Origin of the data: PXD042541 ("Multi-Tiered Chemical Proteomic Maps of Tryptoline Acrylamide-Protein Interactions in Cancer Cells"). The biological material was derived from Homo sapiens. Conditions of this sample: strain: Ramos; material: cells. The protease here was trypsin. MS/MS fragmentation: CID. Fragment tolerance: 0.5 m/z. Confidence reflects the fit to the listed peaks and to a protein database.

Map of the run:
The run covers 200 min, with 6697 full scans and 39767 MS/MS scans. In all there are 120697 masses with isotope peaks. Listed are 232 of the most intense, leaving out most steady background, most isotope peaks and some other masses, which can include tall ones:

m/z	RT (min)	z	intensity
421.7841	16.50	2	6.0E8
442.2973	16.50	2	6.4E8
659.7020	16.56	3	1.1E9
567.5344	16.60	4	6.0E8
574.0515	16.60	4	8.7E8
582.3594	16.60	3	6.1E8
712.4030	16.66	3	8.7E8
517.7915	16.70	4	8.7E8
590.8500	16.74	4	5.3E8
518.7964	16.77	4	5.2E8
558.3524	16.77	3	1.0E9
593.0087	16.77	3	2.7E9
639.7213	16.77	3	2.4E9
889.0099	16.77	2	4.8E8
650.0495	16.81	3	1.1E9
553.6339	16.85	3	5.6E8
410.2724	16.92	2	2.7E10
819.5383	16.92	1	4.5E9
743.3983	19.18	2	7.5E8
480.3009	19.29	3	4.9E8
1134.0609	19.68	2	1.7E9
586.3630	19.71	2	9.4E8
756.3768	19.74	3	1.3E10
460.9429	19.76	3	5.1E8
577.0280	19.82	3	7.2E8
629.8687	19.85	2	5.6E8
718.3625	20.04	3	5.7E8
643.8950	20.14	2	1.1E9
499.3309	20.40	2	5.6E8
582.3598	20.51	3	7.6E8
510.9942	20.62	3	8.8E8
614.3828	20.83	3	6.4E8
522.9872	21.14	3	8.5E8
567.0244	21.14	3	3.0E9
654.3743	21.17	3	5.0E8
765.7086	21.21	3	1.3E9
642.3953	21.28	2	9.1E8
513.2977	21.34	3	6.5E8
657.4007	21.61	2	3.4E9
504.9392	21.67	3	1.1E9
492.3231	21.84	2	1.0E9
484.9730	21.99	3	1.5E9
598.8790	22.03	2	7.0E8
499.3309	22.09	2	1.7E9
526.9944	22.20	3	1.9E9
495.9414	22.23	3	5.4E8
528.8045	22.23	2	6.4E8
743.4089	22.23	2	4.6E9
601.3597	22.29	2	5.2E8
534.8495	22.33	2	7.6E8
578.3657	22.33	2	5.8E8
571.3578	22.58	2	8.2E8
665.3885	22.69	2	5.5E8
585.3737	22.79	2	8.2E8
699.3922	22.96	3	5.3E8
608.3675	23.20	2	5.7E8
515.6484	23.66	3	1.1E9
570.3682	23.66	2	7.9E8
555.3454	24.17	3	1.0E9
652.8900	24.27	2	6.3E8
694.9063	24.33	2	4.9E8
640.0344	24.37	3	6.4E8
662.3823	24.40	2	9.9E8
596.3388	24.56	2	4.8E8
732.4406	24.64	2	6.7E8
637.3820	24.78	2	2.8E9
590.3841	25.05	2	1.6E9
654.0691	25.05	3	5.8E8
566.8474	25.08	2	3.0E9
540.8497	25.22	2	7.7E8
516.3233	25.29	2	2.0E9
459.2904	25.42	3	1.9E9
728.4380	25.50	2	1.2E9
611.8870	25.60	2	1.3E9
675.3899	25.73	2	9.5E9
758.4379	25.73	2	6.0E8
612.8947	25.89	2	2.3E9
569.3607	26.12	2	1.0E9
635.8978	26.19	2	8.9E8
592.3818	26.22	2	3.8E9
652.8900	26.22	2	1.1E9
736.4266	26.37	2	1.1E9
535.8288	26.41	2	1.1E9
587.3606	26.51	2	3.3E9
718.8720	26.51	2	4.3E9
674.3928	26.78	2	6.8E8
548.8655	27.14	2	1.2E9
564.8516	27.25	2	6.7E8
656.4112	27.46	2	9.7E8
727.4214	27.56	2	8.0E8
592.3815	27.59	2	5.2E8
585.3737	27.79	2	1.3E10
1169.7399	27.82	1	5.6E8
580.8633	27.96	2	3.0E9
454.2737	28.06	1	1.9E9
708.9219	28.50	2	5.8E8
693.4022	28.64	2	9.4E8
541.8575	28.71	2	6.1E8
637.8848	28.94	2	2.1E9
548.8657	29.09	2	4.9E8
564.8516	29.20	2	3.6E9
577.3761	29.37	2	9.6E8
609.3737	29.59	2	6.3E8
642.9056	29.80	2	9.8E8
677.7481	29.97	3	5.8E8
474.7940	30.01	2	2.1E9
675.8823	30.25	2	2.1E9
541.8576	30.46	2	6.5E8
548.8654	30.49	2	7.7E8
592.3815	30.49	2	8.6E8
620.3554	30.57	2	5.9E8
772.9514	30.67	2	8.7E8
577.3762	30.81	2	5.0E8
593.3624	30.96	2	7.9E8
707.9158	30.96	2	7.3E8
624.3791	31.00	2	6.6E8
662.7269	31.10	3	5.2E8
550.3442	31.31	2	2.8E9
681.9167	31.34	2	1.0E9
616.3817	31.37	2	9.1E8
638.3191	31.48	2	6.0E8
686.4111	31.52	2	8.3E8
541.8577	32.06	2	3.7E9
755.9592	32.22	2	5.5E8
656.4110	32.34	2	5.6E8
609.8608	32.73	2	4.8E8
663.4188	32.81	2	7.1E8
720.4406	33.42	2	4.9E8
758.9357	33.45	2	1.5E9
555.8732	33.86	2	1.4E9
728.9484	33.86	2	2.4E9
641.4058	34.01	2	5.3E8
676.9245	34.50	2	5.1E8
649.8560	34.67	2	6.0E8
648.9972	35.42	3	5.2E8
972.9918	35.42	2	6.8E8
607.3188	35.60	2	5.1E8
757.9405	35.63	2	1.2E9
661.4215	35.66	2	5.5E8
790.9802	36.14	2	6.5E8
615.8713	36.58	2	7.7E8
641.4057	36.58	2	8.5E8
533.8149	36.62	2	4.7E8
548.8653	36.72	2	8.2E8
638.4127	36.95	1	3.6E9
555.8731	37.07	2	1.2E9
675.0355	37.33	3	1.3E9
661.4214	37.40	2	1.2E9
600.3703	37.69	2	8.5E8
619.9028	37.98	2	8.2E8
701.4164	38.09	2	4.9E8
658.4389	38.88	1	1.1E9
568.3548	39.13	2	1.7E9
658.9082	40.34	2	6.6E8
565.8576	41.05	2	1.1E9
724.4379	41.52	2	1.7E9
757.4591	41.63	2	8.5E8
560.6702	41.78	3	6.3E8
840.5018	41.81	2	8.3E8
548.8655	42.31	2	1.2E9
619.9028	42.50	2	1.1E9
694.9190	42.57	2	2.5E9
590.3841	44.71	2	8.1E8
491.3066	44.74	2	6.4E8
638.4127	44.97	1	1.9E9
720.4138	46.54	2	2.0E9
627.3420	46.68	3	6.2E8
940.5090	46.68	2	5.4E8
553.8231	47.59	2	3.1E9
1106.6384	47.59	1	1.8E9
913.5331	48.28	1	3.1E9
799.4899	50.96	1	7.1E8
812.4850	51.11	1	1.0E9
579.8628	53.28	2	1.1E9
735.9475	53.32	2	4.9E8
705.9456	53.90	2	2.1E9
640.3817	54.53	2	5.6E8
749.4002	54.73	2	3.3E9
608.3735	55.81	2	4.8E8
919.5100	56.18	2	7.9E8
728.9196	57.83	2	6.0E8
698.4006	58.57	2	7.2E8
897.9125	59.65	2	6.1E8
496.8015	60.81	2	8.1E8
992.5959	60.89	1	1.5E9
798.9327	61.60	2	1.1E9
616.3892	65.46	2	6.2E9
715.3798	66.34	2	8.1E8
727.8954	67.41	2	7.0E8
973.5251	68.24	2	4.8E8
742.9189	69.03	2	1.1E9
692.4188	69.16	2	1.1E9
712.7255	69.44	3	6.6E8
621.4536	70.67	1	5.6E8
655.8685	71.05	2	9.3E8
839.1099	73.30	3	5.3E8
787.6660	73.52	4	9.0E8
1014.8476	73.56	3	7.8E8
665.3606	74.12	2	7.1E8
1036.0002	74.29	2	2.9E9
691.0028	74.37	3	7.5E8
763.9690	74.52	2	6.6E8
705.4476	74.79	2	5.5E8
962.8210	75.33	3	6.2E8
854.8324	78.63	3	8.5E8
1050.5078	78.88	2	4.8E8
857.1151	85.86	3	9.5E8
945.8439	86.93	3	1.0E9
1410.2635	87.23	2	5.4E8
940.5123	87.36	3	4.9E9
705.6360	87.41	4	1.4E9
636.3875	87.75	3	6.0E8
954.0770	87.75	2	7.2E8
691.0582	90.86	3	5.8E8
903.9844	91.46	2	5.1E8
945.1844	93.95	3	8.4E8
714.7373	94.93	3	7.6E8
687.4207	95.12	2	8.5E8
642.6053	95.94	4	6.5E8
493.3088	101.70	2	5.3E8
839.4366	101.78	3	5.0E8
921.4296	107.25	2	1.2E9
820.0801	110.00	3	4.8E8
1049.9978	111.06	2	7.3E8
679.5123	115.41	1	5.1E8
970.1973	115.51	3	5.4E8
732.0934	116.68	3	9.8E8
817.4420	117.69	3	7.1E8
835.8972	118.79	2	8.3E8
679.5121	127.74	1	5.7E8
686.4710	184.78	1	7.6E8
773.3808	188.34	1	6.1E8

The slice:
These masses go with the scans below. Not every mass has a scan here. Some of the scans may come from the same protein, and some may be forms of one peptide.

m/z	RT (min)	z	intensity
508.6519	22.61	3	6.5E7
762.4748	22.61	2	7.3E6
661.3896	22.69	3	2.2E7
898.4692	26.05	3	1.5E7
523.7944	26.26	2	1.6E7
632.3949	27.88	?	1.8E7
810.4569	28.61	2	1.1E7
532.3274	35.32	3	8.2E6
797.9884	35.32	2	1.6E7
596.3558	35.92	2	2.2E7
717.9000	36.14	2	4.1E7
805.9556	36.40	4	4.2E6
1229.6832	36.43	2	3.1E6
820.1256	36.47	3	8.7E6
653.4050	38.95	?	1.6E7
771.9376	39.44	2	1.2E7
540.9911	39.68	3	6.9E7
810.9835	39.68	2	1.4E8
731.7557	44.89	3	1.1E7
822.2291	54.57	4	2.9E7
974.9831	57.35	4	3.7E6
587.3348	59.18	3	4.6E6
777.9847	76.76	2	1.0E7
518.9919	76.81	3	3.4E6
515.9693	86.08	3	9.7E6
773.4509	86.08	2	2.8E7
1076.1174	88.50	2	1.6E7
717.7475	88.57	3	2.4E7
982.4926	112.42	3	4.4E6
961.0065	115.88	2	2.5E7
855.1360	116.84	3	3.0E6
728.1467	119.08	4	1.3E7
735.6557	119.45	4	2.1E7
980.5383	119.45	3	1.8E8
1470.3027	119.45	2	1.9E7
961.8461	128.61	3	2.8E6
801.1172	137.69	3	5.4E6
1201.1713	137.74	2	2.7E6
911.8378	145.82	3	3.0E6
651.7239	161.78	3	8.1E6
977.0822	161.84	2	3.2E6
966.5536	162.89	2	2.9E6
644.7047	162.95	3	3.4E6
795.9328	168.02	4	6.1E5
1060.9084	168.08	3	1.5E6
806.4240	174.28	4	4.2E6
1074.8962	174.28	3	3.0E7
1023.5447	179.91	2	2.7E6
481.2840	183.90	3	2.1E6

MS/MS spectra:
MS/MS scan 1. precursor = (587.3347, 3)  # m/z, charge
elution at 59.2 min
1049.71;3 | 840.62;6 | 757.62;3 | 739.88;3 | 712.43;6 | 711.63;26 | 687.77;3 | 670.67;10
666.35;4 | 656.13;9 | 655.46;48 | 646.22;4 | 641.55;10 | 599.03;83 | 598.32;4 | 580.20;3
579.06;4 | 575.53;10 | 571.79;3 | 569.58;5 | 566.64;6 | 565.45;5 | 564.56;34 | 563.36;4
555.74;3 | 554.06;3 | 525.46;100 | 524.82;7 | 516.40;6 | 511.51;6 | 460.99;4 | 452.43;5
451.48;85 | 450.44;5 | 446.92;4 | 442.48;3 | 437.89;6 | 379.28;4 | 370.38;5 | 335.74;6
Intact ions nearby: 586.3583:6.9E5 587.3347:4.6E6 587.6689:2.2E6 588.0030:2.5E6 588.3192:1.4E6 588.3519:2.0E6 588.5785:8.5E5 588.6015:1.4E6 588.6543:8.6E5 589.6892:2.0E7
ID: (tmtpro)-HLDSYEFLK(tmtpro)
How sure: 99%
From: Centromere protein R (ITGB3BP, Q13352)
Fragment ions:
ion	m/z
b6^2	525.46
y1	451.48
b7^2	599.03
b8^2	655.46
y2	564.56
y3	711.63
b3	670.67
y3 isotope	712.43
y4	840.62
b6-18^2	516.40
y2 isotope	565.45
y1 isotope	452.43
b4-18^2	370.38
b4^2	379.28
b5^2	460.99
b6	1049.71
b1	442.48
b4	757.62

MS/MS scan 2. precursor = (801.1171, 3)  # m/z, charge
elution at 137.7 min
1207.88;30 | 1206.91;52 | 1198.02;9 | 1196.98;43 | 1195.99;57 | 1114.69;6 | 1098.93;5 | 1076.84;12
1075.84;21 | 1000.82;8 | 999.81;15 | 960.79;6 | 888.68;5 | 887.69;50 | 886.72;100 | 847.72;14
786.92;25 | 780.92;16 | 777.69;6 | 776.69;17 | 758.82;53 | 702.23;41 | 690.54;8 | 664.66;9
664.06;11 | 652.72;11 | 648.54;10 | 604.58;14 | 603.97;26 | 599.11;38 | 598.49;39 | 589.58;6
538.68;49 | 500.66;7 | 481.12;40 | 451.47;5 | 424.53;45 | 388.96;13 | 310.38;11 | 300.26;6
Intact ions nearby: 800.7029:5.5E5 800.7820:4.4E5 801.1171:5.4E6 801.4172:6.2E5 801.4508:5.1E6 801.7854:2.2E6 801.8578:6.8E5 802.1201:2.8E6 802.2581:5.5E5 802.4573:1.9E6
ID: (tmtpro)-ETLQALDMPVLPVTATEIR
How sure: 99%
From: Twinkle mtDNA helicase (TWNK, Q96RR1)
Fragment ions:
ion	m/z
y8	886.72
y11	1195.99
b11^2	758.82
b8	1206.91
y8 isotope	887.69
b5^2	424.53
y11 isotope	1196.98
b10^2	702.23
b6^2	481.12
y11^2	598.49
b8 isotope	1207.88
b8^2	603.97
b7	1075.84
b4	776.69
y9	999.81
b5	847.72
b4^2	388.96
b7 isotope	1076.84
y12^2	664.06
b9^2	652.72
b3	648.54
y9 isotope	1000.82
y6	690.54
y9^2	500.66
b6	960.79
b4 isotope	777.69
y5	589.58
y10	1098.93

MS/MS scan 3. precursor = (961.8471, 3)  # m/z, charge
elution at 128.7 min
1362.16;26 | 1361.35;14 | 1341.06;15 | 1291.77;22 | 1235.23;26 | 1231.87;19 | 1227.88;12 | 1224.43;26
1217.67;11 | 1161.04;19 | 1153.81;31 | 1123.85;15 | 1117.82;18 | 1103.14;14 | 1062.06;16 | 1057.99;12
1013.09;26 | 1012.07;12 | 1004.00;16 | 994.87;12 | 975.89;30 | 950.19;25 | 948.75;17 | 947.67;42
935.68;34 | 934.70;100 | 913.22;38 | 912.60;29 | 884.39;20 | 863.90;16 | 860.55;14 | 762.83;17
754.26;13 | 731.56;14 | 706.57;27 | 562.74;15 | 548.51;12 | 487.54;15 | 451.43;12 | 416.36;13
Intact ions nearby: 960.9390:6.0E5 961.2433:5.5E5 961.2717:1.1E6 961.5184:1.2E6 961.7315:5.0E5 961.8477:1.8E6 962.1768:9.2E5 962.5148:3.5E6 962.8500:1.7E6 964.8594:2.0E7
ID: (tmtpro)-SPSWTAPPVIALQNGLSEDEALQR
How sure: 99%
From: AN1-type zinc finger protein 2B (ZFAND2B, Q8WV99)
Fragment ions:
ion	m/z
b6	934.70
y8	947.67
b6 isotope	935.68
y18^2	975.89
b15^2	912.60
b14^2	884.39
y11	1231.87
y10	1117.82
y8 isotope	948.75
y20^2	1062.06
b17-18^2	1004.00
y4	487.54
b10	1341.06
y6	731.56
y7	860.55
y3	416.36
b12-18^2	754.26
a3	548.51
b9	1227.88

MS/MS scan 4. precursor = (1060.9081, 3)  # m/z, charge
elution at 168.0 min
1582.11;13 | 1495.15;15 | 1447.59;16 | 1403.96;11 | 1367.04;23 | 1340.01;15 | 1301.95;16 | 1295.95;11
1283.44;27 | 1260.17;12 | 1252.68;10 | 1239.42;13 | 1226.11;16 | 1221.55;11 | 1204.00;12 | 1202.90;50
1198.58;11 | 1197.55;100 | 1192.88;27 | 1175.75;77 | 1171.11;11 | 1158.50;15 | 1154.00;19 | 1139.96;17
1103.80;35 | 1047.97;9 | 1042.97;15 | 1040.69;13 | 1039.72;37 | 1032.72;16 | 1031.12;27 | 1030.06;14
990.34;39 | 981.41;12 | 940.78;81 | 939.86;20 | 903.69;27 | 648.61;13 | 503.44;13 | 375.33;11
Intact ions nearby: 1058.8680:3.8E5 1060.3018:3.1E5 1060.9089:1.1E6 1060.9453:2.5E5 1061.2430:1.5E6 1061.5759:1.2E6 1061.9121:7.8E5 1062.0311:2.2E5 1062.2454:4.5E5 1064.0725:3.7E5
ID: (tmtpro)-TTVAYVINEASQGQLVVAESEALQSLR
How sure: 99%
From: Mitogen-activated protein kinase kinase kinase 5 (MAP3K5, Q99683)
Fragment ions:
ion	m/z
b15^2	940.78
y11	1202.90
b16^2	990.34
b17^2	1039.72
y10	1103.80
b22^2	1283.44
y8	903.69
b10	1367.04
b6	939.86
b19^2	1139.96
b25^2	1447.59
y12	1301.95
y9	1032.72
b23^2	1340.01
b26-18^2	1495.15
y4	503.44
b9^2	648.61
b12	1582.11
y11 isotope	1204.00
b16-18^2	981.41
b24^2	1403.96
b9	1295.95
y3	375.33
y23^2	1252.68

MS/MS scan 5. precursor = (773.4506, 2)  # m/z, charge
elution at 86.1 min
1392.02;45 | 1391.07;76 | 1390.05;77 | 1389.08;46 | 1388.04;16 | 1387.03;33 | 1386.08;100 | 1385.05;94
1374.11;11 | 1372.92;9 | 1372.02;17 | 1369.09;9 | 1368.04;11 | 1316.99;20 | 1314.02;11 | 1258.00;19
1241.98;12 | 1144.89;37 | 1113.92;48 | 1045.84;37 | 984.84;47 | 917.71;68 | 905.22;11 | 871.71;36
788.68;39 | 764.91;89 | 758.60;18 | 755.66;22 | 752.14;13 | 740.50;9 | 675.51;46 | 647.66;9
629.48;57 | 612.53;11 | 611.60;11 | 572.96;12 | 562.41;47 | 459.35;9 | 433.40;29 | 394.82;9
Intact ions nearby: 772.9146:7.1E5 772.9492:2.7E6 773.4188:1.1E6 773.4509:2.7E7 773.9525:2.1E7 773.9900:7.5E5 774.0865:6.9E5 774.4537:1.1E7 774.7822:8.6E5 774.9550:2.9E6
ID: (tmtpro)-QEILEQVLNR
How sure: 99%
From: Fanconi anemia group I protein (FANCI, Q9NVI1)
Fragment ions:
ion	m/z
precursor-18^2	764.91
b5	917.71
y5	629.48
y9	1113.92
b2	562.41
y8	984.84
b3	675.51
b4	788.68
b7	1144.89
b6	1045.84
y7	871.71
b1	433.40
b8	1258.00
y6	758.60
b9	1372.02
y5-17	612.53
y5-18	611.60
a3	647.66
b9 isotope	1372.92
y6-18	740.50

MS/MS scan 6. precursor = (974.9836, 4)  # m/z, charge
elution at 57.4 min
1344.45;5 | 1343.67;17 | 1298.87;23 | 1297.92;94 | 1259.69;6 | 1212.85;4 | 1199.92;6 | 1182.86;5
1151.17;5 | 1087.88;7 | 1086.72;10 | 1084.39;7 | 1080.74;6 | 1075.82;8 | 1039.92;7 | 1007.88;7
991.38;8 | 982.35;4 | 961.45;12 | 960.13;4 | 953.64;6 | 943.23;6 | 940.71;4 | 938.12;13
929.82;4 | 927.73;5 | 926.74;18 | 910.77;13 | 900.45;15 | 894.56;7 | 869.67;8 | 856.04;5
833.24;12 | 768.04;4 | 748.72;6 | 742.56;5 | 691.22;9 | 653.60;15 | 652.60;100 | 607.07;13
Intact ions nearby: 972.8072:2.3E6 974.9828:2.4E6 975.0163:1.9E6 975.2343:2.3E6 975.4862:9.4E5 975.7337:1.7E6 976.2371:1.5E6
ID: (tmtpro)-AAWGQEGAHPAPGLGDGHTQGPVSDLC(cam)PVTSAQAPR
How sure: 90%
From: Cell division cycle-associated protein 4 (CDCA4, Q9BXL8)
Fragment ions:
ion	m/z
y12-17	1297.92
y12-17 isotope	1298.87
y9	926.74
b25^3	900.45
b9^2	607.07
b26^3	938.12
b16^2	910.77
b23^3	833.24
y10	1086.72
b11^2	691.22
b27^3	991.38
b8	1075.82
b18^2	1007.88
y10 isotope	1087.88
y20^2	1039.92
y11	1199.92
y9 isotope	927.73
b6-18	929.82
b9	1212.85

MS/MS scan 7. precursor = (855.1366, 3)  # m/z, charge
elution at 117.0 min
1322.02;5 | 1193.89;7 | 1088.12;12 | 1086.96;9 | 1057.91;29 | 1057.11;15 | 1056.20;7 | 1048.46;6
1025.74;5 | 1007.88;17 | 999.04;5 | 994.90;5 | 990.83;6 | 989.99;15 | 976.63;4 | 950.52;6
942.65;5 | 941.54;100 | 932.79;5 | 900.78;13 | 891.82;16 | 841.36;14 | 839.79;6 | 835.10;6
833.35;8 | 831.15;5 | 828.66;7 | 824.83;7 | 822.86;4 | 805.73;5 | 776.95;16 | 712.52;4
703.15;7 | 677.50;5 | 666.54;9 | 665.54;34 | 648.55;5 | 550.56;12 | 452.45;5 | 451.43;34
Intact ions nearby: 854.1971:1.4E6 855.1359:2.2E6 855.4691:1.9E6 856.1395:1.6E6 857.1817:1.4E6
ID: (tmtpro)-LSQDQIGFQTFETVDVK(tmtpro)
How sure: 90%
From: A-kinase anchor protein 9 (AKAP9, Q99996)
Fragment ions:
ion	m/z
y1	451.43
y3	665.54
b15^2	1007.88
b13-18^2	891.82
b16^2	1057.11
b12-18^2	841.36
b13^2	900.78
y2	550.56
y3 isotope	666.54
b8	1193.89
b10-18^2	703.15
y1 isotope	452.45
y3-17	648.55
y6-18	976.63

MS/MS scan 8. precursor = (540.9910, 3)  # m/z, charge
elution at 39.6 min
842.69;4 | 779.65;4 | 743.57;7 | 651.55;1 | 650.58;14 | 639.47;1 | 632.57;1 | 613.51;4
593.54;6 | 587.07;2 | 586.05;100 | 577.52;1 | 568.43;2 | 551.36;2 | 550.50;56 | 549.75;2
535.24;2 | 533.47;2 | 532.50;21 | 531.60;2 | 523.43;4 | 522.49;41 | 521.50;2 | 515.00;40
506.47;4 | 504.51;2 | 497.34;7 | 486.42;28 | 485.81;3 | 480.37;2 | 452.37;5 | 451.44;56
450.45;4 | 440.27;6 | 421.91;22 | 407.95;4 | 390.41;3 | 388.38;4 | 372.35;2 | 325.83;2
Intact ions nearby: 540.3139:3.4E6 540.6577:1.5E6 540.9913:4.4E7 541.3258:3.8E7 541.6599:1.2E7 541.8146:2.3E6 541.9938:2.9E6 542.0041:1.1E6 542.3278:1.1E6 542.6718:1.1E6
ID: (tmtpro)-GGIPNVEGAAK(tmtpro)
How sure: 99%
From: Guanine nucleotide-binding protein-like 3 (GNL3, Q9BVP2)
Fragment ions:
ion	m/z
b10^2	586.05
y1	451.44
b9^2	550.50
y2	522.49
b8^2	515.00
b7^2	486.42
b6^2	421.91
b3	532.50
y4	650.58
b5	743.57
y3	593.54
y1 isotope	452.37
b6	842.69
y2 isotope	523.43
y5	779.65
y5^2	390.41
b3 isotope	533.47
y4 isotope	651.55

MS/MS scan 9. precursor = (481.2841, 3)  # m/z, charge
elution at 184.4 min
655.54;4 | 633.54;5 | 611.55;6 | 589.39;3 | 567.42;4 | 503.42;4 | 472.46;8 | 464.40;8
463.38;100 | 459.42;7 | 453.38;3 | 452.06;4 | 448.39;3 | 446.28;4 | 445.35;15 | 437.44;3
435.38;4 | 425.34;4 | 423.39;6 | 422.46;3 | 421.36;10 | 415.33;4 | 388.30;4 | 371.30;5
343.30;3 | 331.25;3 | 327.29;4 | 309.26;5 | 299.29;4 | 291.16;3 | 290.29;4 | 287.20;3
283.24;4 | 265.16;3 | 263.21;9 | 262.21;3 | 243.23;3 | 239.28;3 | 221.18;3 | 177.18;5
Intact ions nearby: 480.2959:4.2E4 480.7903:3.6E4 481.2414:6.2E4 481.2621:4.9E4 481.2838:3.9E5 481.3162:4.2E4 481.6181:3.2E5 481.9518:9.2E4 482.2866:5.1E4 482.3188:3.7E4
ID: none found

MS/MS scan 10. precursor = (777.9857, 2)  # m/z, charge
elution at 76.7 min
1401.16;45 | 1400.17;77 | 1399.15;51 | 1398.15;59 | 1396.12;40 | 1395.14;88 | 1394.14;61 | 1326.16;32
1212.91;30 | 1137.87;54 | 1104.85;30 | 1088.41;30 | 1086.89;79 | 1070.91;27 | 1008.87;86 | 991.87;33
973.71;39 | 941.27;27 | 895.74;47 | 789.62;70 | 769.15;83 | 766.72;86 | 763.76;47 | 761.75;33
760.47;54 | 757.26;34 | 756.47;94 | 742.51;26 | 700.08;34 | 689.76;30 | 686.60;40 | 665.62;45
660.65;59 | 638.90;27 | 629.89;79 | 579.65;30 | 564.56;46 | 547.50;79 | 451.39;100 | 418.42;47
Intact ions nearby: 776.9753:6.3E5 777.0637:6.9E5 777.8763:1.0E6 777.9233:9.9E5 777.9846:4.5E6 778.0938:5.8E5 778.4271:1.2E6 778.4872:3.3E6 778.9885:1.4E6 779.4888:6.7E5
ID: (tmtpro)-LELETTLK(tmtpro)
How sure: 99%
From: A-kinase anchor protein 9 (AKAP9, Q99996)
Fragment ions:
ion	m/z
y1	451.39
y4	766.72
y6	1008.87
precursor-18^2	769.15
b2	547.50
b4	789.62
b3	660.65
y7	1137.87
b1	418.42
y5	895.74
y2	564.56
y3	665.62
b6-18	973.71
b7	1104.85

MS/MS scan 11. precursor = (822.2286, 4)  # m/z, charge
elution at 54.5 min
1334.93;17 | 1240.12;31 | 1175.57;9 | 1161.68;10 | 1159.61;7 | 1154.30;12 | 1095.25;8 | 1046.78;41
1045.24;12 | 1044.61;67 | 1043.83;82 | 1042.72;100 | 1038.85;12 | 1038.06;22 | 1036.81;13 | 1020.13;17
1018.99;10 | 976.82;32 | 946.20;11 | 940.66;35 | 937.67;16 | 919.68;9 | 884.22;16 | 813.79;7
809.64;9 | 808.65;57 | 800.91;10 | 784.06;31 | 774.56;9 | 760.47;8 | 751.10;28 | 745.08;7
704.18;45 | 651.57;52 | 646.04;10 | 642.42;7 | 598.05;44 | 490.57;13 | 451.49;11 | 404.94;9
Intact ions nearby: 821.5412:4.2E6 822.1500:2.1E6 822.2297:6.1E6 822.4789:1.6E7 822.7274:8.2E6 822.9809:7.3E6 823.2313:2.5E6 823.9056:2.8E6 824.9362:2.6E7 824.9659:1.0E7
ID: (tmtpro)-K(tmtpro)LETNPDIK(tmtpro)PSNVEPMEK(tmtpro)
How sure: 99%
From: Guanine nucleotide-binding protein-like 3 (GNL3, Q9BVP2)
Fragment ions:
ion	m/z
y4	808.65
b9^3	651.57
b7^2	704.18
b5^2	598.05
y13^2	1046.78
y11^2	940.66
b9^2	976.82
b14^2	1240.12
b13^3	784.06
b12^3	751.10
y9	1334.93
y10^2	884.22
y5	937.67
b3^2	490.57
y6	1036.81
y15^2	1154.30
y1	451.49
b17^3	946.20
y4^2	404.94
b13^2	1175.57
y5-18	919.68
y4 isotope	809.64
b8^2	760.47

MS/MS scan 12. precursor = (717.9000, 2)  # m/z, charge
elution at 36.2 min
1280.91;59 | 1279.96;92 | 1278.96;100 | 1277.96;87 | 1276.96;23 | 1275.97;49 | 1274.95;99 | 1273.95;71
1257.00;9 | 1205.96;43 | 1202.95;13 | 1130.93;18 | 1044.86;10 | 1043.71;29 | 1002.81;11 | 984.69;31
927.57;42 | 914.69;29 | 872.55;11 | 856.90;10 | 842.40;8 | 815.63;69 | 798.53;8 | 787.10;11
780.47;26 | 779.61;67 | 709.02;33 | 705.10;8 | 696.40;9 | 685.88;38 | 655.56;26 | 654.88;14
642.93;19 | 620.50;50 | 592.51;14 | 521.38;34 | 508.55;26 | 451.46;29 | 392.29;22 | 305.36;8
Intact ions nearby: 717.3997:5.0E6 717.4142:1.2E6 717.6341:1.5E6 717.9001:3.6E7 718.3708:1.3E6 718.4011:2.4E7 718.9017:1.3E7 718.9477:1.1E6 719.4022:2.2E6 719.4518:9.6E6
ID: (tmtpro)-SEVC(cam)FGK(tmtpro)
How sure: 99%
From: Guanine nucleotide-binding protein-like 3 (GNL3, Q9BVP2)
Fragment ions:
ion	m/z
y4	815.63
b3	620.50
b5	927.57
b2	521.38
precursor-18^2	709.02
b6	984.69
y5	914.69
y1	451.46
y6	1043.71
y2	508.55
y3	655.56
b1	392.29
a3	592.51
y6 isotope	1044.86
y4-17	798.53

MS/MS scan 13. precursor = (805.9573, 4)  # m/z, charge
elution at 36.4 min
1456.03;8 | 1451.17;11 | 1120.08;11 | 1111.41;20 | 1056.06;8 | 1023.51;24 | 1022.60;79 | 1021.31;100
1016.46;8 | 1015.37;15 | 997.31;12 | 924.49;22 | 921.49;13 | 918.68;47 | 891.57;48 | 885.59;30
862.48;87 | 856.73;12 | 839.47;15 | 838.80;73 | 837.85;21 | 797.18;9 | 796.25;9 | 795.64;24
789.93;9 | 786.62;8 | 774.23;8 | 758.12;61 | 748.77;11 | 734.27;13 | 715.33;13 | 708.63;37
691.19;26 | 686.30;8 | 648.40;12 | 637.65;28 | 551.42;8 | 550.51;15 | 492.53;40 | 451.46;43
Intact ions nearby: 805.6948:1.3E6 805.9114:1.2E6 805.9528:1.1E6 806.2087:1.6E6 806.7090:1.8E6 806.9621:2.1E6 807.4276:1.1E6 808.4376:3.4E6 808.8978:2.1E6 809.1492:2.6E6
ID: (tmtpro)-MK(tmtpro)DQGPDK(tmtpro)ENSGAIEASVK(tmtpro)
How sure: 99%
From: Protein virilizer homolog (VIRMA, Q69YN4)
Fragment ions:
ion	m/z
b16^3	862.48
b15^3	838.80
b13^3	758.12
b17^3	891.57
y1	451.46
b3^2	492.53
y4	708.63
y3	637.65
b7^2	691.19
b14^3	795.64
b18^3	924.49
y5	837.85
y2	550.51
y12^2	921.49
b11^3	715.33
b12^3	734.27
b9^3	648.40
y16^2	1120.08
b10^3	686.30
y15^2	1056.06

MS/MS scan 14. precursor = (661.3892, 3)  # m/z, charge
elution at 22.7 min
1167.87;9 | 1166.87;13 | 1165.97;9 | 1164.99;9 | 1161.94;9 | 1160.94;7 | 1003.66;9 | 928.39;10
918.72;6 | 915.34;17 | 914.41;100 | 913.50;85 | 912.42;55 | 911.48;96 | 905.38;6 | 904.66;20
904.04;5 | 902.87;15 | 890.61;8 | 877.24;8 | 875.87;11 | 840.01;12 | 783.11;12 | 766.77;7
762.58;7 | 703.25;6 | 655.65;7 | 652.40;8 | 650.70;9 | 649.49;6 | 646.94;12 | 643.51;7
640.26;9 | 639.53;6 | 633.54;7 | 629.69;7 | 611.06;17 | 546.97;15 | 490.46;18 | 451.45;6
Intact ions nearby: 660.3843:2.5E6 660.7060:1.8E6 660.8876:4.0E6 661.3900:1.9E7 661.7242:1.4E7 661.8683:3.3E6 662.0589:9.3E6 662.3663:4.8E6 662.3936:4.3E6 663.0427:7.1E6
ID: (tmtpro)-LK(tmtpro)EIQTTQQER
How sure: 99%
From: Mitotic checkpoint serine/threonine-protein kinase BUB1 beta (BUB1B, O60566)
Fragment ions:
ion	m/z
b10^2	904.66
b3^2	490.46
b5^2	611.06
b4^2	546.97
y10^2	783.11
b9^2	840.01
y8	1003.66
b6-18^2	652.40
y7	890.61
y6	762.58
precursor-18^3	655.65

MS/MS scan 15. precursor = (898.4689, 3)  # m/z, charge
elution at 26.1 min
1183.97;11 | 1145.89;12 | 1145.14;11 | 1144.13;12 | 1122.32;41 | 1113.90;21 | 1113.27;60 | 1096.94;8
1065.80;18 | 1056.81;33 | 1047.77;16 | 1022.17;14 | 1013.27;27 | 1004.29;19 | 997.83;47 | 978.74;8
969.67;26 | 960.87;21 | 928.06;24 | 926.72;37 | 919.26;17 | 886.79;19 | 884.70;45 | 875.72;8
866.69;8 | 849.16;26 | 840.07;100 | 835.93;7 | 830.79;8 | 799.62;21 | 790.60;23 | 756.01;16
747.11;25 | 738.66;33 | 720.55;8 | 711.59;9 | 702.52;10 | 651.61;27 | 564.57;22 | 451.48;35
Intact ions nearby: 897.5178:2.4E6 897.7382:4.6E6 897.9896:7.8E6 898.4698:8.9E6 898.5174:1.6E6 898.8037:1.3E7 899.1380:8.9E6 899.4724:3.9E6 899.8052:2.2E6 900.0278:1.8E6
ID: (tmtpro)-EATHSSGFSGSSASVASTSSIK(tmtpro)
How sure: 99%
From: Mitotic checkpoint serine/threonine-protein kinase BUB1 beta (BUB1B, O60566)
Fragment ions:
ion	m/z
b15-18^2	840.07
b21-18^2	1113.27
y7	997.83
b16^2	884.70
b21^2	1122.32
y6	926.72
y1	451.48
y4	738.66
b20-18^2	1056.81
y3	651.61
b19-18^2	1013.27
b18-18^2	969.67
b15^2	849.16
b13-18^2	747.11
b17^2	928.06
b14-18^2	790.60
y2	564.57
b14^2	799.62
b20^2	1065.80
b17-18^2	919.26
b13^2	756.01
b19^2	1022.17
y9	1183.97
b12-18^2	711.59
y8	1096.94
b18^2	978.74
b12^2 or y4-18	720.55
b16-18^2	875.72

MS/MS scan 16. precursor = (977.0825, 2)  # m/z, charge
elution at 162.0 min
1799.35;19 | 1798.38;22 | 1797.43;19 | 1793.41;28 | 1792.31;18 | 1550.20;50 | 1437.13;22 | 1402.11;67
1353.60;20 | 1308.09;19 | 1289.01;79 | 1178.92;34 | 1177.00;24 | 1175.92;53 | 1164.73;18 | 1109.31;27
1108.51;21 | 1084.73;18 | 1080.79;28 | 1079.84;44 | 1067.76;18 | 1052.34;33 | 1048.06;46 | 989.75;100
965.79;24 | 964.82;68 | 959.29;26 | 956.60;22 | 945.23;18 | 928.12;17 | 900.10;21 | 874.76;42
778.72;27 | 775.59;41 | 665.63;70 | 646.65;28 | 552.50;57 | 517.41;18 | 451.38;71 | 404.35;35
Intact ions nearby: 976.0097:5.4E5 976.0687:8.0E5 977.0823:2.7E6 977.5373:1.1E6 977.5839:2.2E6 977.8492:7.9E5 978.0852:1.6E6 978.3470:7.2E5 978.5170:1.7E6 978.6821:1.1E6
ID: (tmtpro)-VLEEVDWLITK(tmtpro)
How sure: 99%
From: Fanconi anemia group I protein (FANCI, Q9NVI1)
Fragment ions:
ion	m/z
b6	989.75
b8	1289.01
y1	451.38
y3	665.63
y5	964.82
b9	1402.11
y2	552.50
b7	1175.92
y10	1550.20
y6	1079.84
b5	874.76
b4	775.59
b1	404.35
y7	1178.92
y6 isotope	1080.79
b3	646.65
y4	778.72
y5 isotope	965.79
b7 isotope	1177.00
y9	1437.13
y8	1308.09
b2	517.41

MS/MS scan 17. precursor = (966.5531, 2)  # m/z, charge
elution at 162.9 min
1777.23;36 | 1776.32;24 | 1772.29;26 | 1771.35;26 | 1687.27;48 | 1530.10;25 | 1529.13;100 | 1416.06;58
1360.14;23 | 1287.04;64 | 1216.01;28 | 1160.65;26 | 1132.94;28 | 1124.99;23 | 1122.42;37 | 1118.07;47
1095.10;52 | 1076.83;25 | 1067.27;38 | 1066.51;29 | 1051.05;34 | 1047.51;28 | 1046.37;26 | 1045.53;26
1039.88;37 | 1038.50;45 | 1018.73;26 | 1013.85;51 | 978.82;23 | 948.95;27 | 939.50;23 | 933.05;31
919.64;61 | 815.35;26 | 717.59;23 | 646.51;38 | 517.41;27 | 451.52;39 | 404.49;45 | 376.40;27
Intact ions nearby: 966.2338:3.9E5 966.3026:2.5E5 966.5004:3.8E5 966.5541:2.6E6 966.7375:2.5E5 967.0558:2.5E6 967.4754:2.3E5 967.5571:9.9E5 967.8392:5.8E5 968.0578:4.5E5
ID: (tmtpro)-VIEASDVVLEVLDAR
How sure: 99%
From: Guanine nucleotide-binding protein-like 3 (GNL3, Q9BVP2)
Fragment ions:
ion	m/z
y14	1529.13
y12	1287.04
b6	919.64
y13	1416.06
y9	1013.85
b13	1687.27
b8	1118.07
b1	404.49
b3	646.51
y11	1216.01
a1	376.40
b2	517.41
b7	1018.73
y14 isotope	1530.10
b10	1360.14
b4	717.59

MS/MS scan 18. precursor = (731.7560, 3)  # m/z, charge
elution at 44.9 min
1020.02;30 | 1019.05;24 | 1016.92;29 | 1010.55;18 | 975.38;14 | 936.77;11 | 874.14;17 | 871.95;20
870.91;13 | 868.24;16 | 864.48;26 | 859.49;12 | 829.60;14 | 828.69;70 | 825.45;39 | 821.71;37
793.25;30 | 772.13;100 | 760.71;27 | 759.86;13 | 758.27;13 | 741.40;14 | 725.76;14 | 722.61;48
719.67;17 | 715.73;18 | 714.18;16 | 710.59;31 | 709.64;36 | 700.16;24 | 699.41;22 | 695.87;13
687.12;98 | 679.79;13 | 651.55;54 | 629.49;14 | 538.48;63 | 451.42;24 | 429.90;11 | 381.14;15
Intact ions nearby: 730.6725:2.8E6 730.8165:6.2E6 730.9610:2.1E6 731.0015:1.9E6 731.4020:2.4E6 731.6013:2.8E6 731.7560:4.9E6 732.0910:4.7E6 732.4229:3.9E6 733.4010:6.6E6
ID: (tmtpro)-GRPQDSVNVDAVISK(tmtpro)
How sure: 99%
From: Serine/threonine-protein phosphatase 2A regulatory subunit B'' subunit beta (PPP2R3B, Q9Y5P8)
Fragment ions:
ion	m/z
b12^2	772.13
b10^2	687.12
b13^2	828.69
y2	538.48
y3	651.55
b11^2	722.61
y5	821.71
y1	451.42
b14^2	871.95
b9^2	629.49
y6	936.77
b5^2	429.90

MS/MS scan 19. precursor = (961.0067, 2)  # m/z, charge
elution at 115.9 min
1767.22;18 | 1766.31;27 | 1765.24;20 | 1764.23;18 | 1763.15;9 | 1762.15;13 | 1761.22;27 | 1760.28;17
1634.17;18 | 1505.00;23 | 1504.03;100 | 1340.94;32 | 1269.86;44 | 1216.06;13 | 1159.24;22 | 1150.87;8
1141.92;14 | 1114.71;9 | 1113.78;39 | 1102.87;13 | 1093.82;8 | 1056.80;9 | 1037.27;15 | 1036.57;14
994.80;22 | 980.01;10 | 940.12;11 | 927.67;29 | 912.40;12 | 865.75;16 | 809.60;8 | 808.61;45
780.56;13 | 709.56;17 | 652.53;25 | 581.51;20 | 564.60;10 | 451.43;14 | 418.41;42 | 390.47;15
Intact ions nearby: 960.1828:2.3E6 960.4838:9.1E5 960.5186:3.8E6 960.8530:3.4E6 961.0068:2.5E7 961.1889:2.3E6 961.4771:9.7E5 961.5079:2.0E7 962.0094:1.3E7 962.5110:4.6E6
ID: (tmtpro)-IYAGVGEFSFEEIR
How sure: 99%
From: Mitotic checkpoint serine/threonine-protein kinase BUB1 beta (BUB1B, O60566)
Fragment ions:
ion	m/z
y13	1504.03
b5	808.61
y11	1269.86
b1	418.41
y9	1113.78
y12	1340.94
y7	927.67
b3	652.53
b7	994.80
b2	581.51
b12	1634.17
b4	709.56
b6	865.75
a1	390.47
b8	1141.92
y6	780.56
y9 isotope	1114.71
y8	1056.80
b5 isotope	809.60

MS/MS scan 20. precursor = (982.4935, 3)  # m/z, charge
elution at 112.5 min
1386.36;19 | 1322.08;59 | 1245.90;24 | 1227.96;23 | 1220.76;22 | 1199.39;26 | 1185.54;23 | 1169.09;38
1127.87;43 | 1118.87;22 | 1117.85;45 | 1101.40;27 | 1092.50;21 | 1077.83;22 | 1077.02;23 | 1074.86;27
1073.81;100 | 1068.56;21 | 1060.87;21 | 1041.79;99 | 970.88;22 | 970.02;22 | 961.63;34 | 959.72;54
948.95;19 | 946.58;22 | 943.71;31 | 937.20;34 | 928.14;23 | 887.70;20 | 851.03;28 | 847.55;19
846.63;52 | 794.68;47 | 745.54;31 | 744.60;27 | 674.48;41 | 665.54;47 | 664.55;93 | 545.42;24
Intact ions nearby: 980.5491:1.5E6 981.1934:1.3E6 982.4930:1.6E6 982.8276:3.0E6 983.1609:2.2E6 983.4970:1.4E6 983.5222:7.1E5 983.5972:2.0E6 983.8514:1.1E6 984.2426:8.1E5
ID: (tmtpro)-SAYSVFNPGC(cam)EAIQGTLTAEQLER
How sure: 90%
From: SAYSvFN domain-containing protein 1 (SAYSD1, Q9NPB0)
Fragment ions:
ion	m/z
b7	1073.81
b17-18^2	1041.79
b22^2	1322.08
y8 or b6	959.72
y7	846.63
b12^2	794.68
y10	1117.85
b19-18^2	1127.87
y5	674.48
y17^2	937.20
y6	745.54
b15^2	943.71
b13^2 or y15-18^2	851.03
b7 isotope	1074.86
b18^2	1101.40
y11	1245.90
y4	545.42
y17-18^2	928.14
y10 isotope	1118.87
y9	1060.87
b18-18^2	1092.50
b23^2	1386.36
y7 isotope	847.55

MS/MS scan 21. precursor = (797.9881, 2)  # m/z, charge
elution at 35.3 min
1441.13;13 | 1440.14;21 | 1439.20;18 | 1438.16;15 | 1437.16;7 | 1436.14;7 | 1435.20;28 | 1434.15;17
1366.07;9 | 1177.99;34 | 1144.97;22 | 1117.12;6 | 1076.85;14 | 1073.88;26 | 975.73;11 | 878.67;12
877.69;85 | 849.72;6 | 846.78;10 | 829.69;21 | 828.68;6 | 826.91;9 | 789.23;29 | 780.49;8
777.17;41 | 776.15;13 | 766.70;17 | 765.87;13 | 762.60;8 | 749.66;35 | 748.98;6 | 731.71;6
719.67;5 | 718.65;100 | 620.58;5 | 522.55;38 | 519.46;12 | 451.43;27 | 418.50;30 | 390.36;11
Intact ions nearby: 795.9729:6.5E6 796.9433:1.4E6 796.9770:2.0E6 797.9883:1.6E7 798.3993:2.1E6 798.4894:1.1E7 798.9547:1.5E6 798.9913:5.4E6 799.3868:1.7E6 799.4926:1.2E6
ID: (tmtpro)-LTTEQPVAK(tmtpro)
How sure: 99%
From: Mitogen-activated protein kinase kinase kinase 5 (MAP3K5, Q99683)
Fragment ions:
ion	m/z
y4	718.65
b5	877.69
y2	522.55
b4	749.66
y8	1177.99
b1	418.50
precursor-18^2	789.23
y1	451.43
b7	1073.88
b8	1144.97
y5-17	829.69
y7	1076.85
b2	519.46
b5 isotope	878.67
y6	975.73
a1	390.36
y5	846.78
a5	849.72
b4-18	731.71
y5-18	828.68
b3	620.58
y4 isotope	719.67

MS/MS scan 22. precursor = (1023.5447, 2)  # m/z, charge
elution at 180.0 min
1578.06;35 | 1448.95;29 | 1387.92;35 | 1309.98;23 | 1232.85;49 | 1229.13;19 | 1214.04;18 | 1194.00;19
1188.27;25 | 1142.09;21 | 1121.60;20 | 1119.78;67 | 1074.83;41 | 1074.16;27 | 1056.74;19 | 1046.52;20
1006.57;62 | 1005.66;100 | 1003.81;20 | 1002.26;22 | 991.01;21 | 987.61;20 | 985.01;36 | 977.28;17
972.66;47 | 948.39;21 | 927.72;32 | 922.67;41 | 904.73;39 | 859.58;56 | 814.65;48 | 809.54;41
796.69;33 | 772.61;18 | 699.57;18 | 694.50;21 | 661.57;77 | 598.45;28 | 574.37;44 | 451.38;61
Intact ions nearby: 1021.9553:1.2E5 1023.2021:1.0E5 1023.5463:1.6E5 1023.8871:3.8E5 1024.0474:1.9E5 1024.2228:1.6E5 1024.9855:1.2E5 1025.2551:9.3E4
ID: (ac)-AVDSAMELLFLDTFK(tmtpro)
How sure: 99%
From: Protein virilizer homolog (VIRMA, Q69YN4)
Fragment ions:
ion	m/z
b10	1119.78
y1	451.38
b8	859.58
b11	1232.85
y4	814.65
b9	972.66
y6	1074.83
y5	927.72
b13	1448.95
y2	598.45
y6-18	1056.74
y3	699.57

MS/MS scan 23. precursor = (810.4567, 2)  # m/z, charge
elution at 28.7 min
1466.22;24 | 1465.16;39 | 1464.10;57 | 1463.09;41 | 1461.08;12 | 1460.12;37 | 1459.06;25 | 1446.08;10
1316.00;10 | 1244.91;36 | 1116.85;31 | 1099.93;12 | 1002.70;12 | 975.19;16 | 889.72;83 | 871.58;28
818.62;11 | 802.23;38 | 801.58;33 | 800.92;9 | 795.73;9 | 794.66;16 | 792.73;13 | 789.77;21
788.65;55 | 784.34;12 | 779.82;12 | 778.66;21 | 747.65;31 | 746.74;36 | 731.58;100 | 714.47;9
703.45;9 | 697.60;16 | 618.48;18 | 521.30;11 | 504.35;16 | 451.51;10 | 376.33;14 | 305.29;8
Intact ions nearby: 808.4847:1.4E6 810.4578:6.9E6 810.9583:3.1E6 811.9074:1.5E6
ID: (tmtpro)-AQNLSAPITSASR
How sure: 99%
From: Alpha-tubulin N-acetyltransferase 1 (ATAT1, Q5SQI0)
Fragment ions:
ion	m/z
y7 or b4	731.58
y9	889.72
y12	1244.91
precursor-18^2	801.58
y11	1116.85
b6-18 or y9-18	871.58
b3	618.48
b2 or y5-17	504.35
b1	376.33
b8	1099.93
y10	1002.70
b5	818.62
y5	521.30
b12	1446.08
b4-17 or y7-17	714.47
a4	703.45

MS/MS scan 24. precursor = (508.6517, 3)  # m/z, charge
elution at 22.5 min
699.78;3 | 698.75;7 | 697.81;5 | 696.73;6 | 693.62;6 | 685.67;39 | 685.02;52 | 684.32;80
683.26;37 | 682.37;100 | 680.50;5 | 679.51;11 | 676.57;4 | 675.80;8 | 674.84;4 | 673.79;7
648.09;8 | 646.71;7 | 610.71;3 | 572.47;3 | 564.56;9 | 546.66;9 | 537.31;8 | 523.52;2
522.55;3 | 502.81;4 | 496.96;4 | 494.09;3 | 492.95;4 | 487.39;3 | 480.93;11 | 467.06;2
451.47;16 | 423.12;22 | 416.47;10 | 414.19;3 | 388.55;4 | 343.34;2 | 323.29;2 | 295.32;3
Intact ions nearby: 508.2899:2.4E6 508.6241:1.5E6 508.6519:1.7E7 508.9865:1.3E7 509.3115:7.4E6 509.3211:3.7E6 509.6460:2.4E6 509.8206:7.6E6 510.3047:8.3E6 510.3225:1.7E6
ID: (tmtpro)-QRLEELK(tmtpro)
How sure: 95%
From: Guanine nucleotide-binding protein-like 3 (GNL3, Q9BVP2) (or a close relative)
Fragment ions:
ion	m/z
y1	451.47
b5^2	480.93
b4^2	416.47
y6^2	546.66
y2	564.56
y3	693.62

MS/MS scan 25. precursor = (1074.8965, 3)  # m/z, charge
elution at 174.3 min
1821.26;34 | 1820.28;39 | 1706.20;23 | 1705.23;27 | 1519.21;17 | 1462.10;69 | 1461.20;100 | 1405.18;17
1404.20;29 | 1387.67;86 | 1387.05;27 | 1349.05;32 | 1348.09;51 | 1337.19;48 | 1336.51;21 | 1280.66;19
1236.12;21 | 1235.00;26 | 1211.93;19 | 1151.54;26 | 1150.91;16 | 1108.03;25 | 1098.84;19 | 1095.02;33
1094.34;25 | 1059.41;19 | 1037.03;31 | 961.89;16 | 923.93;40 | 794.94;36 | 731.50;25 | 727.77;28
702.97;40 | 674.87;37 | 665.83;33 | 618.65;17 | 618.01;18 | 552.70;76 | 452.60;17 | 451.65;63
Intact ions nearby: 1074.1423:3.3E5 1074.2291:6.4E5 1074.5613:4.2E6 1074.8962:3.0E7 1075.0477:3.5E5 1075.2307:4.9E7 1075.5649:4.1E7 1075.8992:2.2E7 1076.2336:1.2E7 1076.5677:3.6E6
ID: (tmtpro)-FFQSFSDALIDEDPQAALEELTK(tmtpro)
How sure: 99%
From: Protein SGT1 homolog (SUGT1, Q9Y2Z0)
Fragment ions:
ion	m/z
b10	1461.20
y2	552.70
b10 isotope	1462.10
y1	451.65
b9	1348.09
y5	923.93
b13	1820.28
y4	794.94
b13 isotope	1821.26
y3	665.83
b9 isotope	1349.05
y6	1037.03
y10	1404.20
b3	727.77
b12	1705.23
b8	1235.00
y7	1108.03
b17^2	1094.34
b12 isotope	1706.20
b8 isotope	1236.12
b21^2	1336.51
y11	1519.21
y10 isotope	1405.18
b5	961.89
b18^2	1150.91

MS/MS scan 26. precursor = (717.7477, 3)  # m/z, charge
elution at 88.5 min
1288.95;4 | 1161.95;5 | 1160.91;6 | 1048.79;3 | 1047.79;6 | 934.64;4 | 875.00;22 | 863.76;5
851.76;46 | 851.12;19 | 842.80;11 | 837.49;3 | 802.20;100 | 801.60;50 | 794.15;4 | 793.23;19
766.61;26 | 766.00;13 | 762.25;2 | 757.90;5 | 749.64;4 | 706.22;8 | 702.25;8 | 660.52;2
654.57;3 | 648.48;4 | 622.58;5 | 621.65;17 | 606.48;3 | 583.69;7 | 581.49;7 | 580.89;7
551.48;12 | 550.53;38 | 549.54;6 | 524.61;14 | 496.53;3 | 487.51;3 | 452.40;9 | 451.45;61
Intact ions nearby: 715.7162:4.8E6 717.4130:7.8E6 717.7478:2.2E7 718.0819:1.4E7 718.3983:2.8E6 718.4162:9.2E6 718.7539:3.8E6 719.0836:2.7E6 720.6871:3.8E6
ID: (tmtpro)-EGDLTNLLQNQAVK(tmtpro)
How sure: 99%
From: Fanconi anemia group I protein (FANCI, Q9NVI1)
Fragment ions:
ion	m/z
y1	451.45
b12^2	801.60
y2	550.53
b13^2	851.12
y3	621.65
b7^2	524.61
b11^2	766.00
y2 isotope	551.48
y1 isotope	452.40
b10^2	702.25
b8	1160.91
b7	1047.79
y3 isotope	622.58
y5	863.76
b8 isotope	1161.95
b9	1288.95
y4	749.64
b6	934.64
y6^2	496.53
b7 isotope	1048.79
b3	606.48

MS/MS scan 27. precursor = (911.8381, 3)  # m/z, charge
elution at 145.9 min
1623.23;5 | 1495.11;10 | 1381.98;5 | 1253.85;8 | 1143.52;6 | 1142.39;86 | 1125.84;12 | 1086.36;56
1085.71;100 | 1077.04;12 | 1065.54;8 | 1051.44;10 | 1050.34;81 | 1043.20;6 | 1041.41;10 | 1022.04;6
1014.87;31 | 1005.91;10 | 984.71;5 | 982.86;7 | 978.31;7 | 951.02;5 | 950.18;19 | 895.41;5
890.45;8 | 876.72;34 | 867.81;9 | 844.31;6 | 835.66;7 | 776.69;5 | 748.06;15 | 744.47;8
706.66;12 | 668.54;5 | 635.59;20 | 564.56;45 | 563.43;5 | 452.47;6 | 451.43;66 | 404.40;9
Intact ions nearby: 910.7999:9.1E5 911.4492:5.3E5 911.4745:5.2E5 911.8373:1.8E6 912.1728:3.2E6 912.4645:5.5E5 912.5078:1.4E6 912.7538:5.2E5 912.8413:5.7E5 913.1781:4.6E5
ID: (tmtpro)-VTYGTEGLQQLQEFEAAIK(tmtpro)
How sure: 99%
From: A-kinase anchor protein 9 (AKAP9, Q99996)
Fragment ions:
ion	m/z
b17^2	1085.71
b18^2	1142.39
b16^2	1050.34
y1	451.43
y2	564.56
b13^2	876.72
b15^2	1014.87
y3	635.59
b14^2	950.18
b11^2	748.06
y4	706.66
b8	1125.84
b17-18^2 or b17-17^2	1077.04
b11	1495.11
b16-18^2	1041.41
b1	404.40
b13-18^2	867.81
b9	1253.85
y13^2	890.45
y5	835.66
y6	982.86
y1 isotope	452.47
b10	1381.98
b8^2	563.43
b3	668.54
a7	984.71

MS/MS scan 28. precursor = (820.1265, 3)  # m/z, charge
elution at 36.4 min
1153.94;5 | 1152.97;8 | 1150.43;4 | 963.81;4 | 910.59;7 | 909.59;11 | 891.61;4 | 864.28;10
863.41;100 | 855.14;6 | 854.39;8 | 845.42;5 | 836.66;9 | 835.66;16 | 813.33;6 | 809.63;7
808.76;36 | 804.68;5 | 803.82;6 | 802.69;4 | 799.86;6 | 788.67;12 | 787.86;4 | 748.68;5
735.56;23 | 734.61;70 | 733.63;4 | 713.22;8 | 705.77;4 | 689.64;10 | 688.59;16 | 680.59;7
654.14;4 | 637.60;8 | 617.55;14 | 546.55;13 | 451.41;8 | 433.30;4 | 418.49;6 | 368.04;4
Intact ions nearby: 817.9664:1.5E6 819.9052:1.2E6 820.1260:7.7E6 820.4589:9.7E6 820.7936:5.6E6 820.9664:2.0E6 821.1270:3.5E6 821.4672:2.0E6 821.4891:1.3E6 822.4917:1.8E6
ID: (tmtpro)-AGLAAQPPAASQGAQTPGEK(tmtpro)
How sure: 99%
From: SAYSvFN domain-containing protein 1 (SAYSD1, Q9NPB0)
Fragment ions:
ion	m/z
b16^2	863.41
y4	734.61
y4 isotope	735.56
y5	835.66
b5	688.59
b4	617.55
b3	546.55
a6	788.67
y5 isotope	836.66
b16-18^2	854.39
b10	1152.97
b13^2	713.22
y1	451.41
y3	637.60
y11-18^2	680.59
y5^2	418.49
b10 isotope	1153.94
b14^2	748.68
y6	963.81
y4^2	368.04
y10^2	654.14
b2	433.30

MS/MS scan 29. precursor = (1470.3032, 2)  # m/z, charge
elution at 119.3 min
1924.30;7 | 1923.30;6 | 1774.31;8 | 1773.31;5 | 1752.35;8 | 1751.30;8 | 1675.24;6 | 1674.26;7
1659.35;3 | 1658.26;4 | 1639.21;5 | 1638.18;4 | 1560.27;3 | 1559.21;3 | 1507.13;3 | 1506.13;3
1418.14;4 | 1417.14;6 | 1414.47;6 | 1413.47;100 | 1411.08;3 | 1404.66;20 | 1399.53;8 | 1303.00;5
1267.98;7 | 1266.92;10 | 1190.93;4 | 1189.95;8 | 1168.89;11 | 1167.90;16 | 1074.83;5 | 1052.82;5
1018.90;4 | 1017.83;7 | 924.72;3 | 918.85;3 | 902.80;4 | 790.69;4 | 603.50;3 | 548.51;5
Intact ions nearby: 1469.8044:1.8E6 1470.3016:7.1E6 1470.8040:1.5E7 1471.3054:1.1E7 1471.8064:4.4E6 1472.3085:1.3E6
ID: (tmtpro)-GLQGTYQDVGSLNIGDVQLEK(tmtpro)P
How sure: 99%
From: B-cell antigen receptor complex-associated protein alpha chain (CD79A, P11912)
Fragment ions:
ion	m/z
b8	1167.90
b8 isotope	1168.89
b9	1266.92
b14 isotope	1752.35
y8	1189.95
b14	1751.30
b9 isotope	1267.98
y13	1674.26
y6	1017.83
b16 isotope	1924.30
y10	1417.14
y13 isotope	1675.24
b16	1923.30
y9	1303.00
y2	548.51
y14	1773.31
b7	1052.82
b13 isotope	1639.21
y10 isotope	1418.14
y8 isotope	1190.93
y4	790.69
b13	1638.18
y6 isotope	1018.90
b11	1411.08
b12-18	1506.13
b3	603.50
y5	918.85
b6	924.72

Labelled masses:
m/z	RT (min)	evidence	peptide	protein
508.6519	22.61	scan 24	(tmtpro)-QRLEELK(tmtpro)	GNL3 (or a close relative)
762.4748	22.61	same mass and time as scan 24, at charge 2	(tmtpro)-QRLEELK(tmtpro)	GNL3 (or a close relative)
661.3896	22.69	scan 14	(tmtpro)-LK(tmtpro)EIQTTQQER	BUB1B
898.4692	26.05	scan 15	(tmtpro)-EATHSSGFSGSSASVASTSSIK(tmtpro)	BUB1B
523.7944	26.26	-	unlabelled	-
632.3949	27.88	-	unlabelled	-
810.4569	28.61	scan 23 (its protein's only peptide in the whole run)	(tmtpro)-AQNLSAPITSASR	ATAT1 (rests on one peptide)
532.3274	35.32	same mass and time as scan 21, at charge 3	(tmtpro)-LTTEQPVAK(tmtpro)	MAP3K5
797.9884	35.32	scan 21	(tmtpro)-LTTEQPVAK(tmtpro)	MAP3K5
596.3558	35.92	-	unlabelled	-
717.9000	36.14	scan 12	(tmtpro)-SEVC(cam)FGK(tmtpro)	GNL3
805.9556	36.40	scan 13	(tmtpro)-MK(tmtpro)DQGPDK(tmtpro)ENSGAIEASVK(tmtpro)	VIRMA
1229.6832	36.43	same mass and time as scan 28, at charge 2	(tmtpro)-AGLAAQPPAASQGAQTPGEK(tmtpro)	SAYSD1
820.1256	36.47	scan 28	(tmtpro)-AGLAAQPPAASQGAQTPGEK(tmtpro)	SAYSD1
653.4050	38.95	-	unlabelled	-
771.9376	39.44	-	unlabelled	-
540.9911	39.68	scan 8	(tmtpro)-GGIPNVEGAAK(tmtpro)	GNL3
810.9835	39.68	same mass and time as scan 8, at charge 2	(tmtpro)-GGIPNVEGAAK(tmtpro)	GNL3
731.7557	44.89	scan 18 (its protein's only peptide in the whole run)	(tmtpro)-GRPQDSVNVDAVISK(tmtpro)	PPP2R3B (rests on one peptide)
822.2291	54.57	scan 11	(tmtpro)-K(tmtpro)LETNPDIK(tmtpro)PSNVEPMEK(tmtpro)	GNL3
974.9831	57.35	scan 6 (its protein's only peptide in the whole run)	(tmtpro)-AAWGQEGAHPAPGLGDGHTQGPVSDLC(cam)PVTSAQAPR	CDCA4 (rests on one peptide)
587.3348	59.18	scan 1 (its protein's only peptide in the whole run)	(tmtpro)-HLDSYEFLK(tmtpro)	ITGB3BP (rests on one peptide)
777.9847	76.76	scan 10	(tmtpro)-LELETTLK(tmtpro)	AKAP9
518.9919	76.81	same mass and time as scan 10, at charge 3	(tmtpro)-LELETTLK(tmtpro)	AKAP9
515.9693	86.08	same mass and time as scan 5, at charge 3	(tmtpro)-QEILEQVLNR	FANCI
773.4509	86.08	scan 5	(tmtpro)-QEILEQVLNR	FANCI
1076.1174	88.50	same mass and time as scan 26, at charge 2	(tmtpro)-EGDLTNLLQNQAVK(tmtpro)	FANCI
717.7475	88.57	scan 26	(tmtpro)-EGDLTNLLQNQAVK(tmtpro)	FANCI
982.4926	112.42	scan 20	(tmtpro)-SAYSVFNPGC(cam)EAIQGTLTAEQLER	SAYSD1
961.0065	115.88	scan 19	(tmtpro)-IYAGVGEFSFEEIR	BUB1B
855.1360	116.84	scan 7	(tmtpro)-LSQDQIGFQTFETVDVK(tmtpro)	AKAP9
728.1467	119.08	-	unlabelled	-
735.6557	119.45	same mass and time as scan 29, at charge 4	(tmtpro)-GLQGTYQDVGSLNIGDVQLEK(tmtpro)P	CD79A
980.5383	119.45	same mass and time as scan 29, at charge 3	(tmtpro)-GLQGTYQDVGSLNIGDVQLEK(tmtpro)P	CD79A
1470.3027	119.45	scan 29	(tmtpro)-GLQGTYQDVGSLNIGDVQLEK(tmtpro)P	CD79A
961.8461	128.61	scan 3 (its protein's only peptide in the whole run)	(tmtpro)-SPSWTAPPVIALQNGLSEDEALQR	ZFAND2B (rests on one peptide)
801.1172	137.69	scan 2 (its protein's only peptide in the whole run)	(tmtpro)-ETLQALDMPVLPVTATEIR	TWNK (rests on one peptide)
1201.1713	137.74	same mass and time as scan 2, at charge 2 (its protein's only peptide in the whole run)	(tmtpro)-ETLQALDMPVLPVTATEIR	TWNK (rests on one peptide)
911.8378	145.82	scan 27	(tmtpro)-VTYGTEGLQQLQEFEAAIK(tmtpro)	AKAP9
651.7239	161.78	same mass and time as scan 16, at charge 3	(tmtpro)-VLEEVDWLITK(tmtpro)	FANCI
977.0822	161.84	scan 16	(tmtpro)-VLEEVDWLITK(tmtpro)	FANCI
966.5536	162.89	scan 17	(tmtpro)-VIEASDVVLEVLDAR	GNL3
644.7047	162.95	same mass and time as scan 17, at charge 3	(tmtpro)-VIEASDVVLEVLDAR	GNL3
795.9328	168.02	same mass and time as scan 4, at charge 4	(tmtpro)-TTVAYVINEASQGQLVVAESEALQSLR	MAP3K5
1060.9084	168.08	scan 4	(tmtpro)-TTVAYVINEASQGQLVVAESEALQSLR	MAP3K5
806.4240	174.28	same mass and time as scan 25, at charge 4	(tmtpro)-FFQSFSDALIDEDPQAALEELTK(tmtpro)	SUGT1
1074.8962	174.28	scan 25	(tmtpro)-FFQSFSDALIDEDPQAALEELTK(tmtpro)	SUGT1
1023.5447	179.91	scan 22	(ac)-AVDSAMELLFLDTFK(tmtpro)	VIRMA
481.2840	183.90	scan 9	unlabelled	-

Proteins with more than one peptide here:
- Scans 4 and 21: 2 peptides of Mitogen-activated protein kinase kinase kinase 5 (MAP3K5, Q99683). These scans cover residues 91-117 and 527-535 of its 1374 residues.
- Scans 5, 16 and 26: 3 peptides of Fanconi anemia group I protein (FANCI, Q9NVI1). These scans cover residues 26-39, 438-447 and 1095-1105 of its 1328 residues.
- Scans 7, 10 and 27: 3 peptides of A-kinase anchor protein 9 (AKAP9, Q99996). These scans cover residues 183-201, 1493-1509 and 3173-3180 of its 3907 residues.
- Scans 8, 11, 12, 17 and 24: 5 peptides of Guanine nucleotide-binding protein-like 3 (GNL3, Q9BVP2). These scans cover residues 69-75, 91-108, 137-151, 231-237 and 378-388 of its 549 residues. 1 of the peptides could also come from a close relative.
- Scans 13 and 22: 2 peptides of Protein virilizer homolog (VIRMA, Q69YN4). These scans cover residues 2-16 and 366-384 of its 1812 residues.
- Scans 14, 15 and 19: 3 peptides of Mitotic checkpoint serine/threonine-protein kinase BUB1 beta (BUB1B, O60566). These scans cover residues 403-416, 453-463 and 678-699 of its 1050 residues.
- Scans 20 and 28: 2 peptides of SAYSvFN domain-containing protein 1 (SAYSD1, Q9NPB0). These scans cover residues 15-34 and 150-173 of its 183 residues.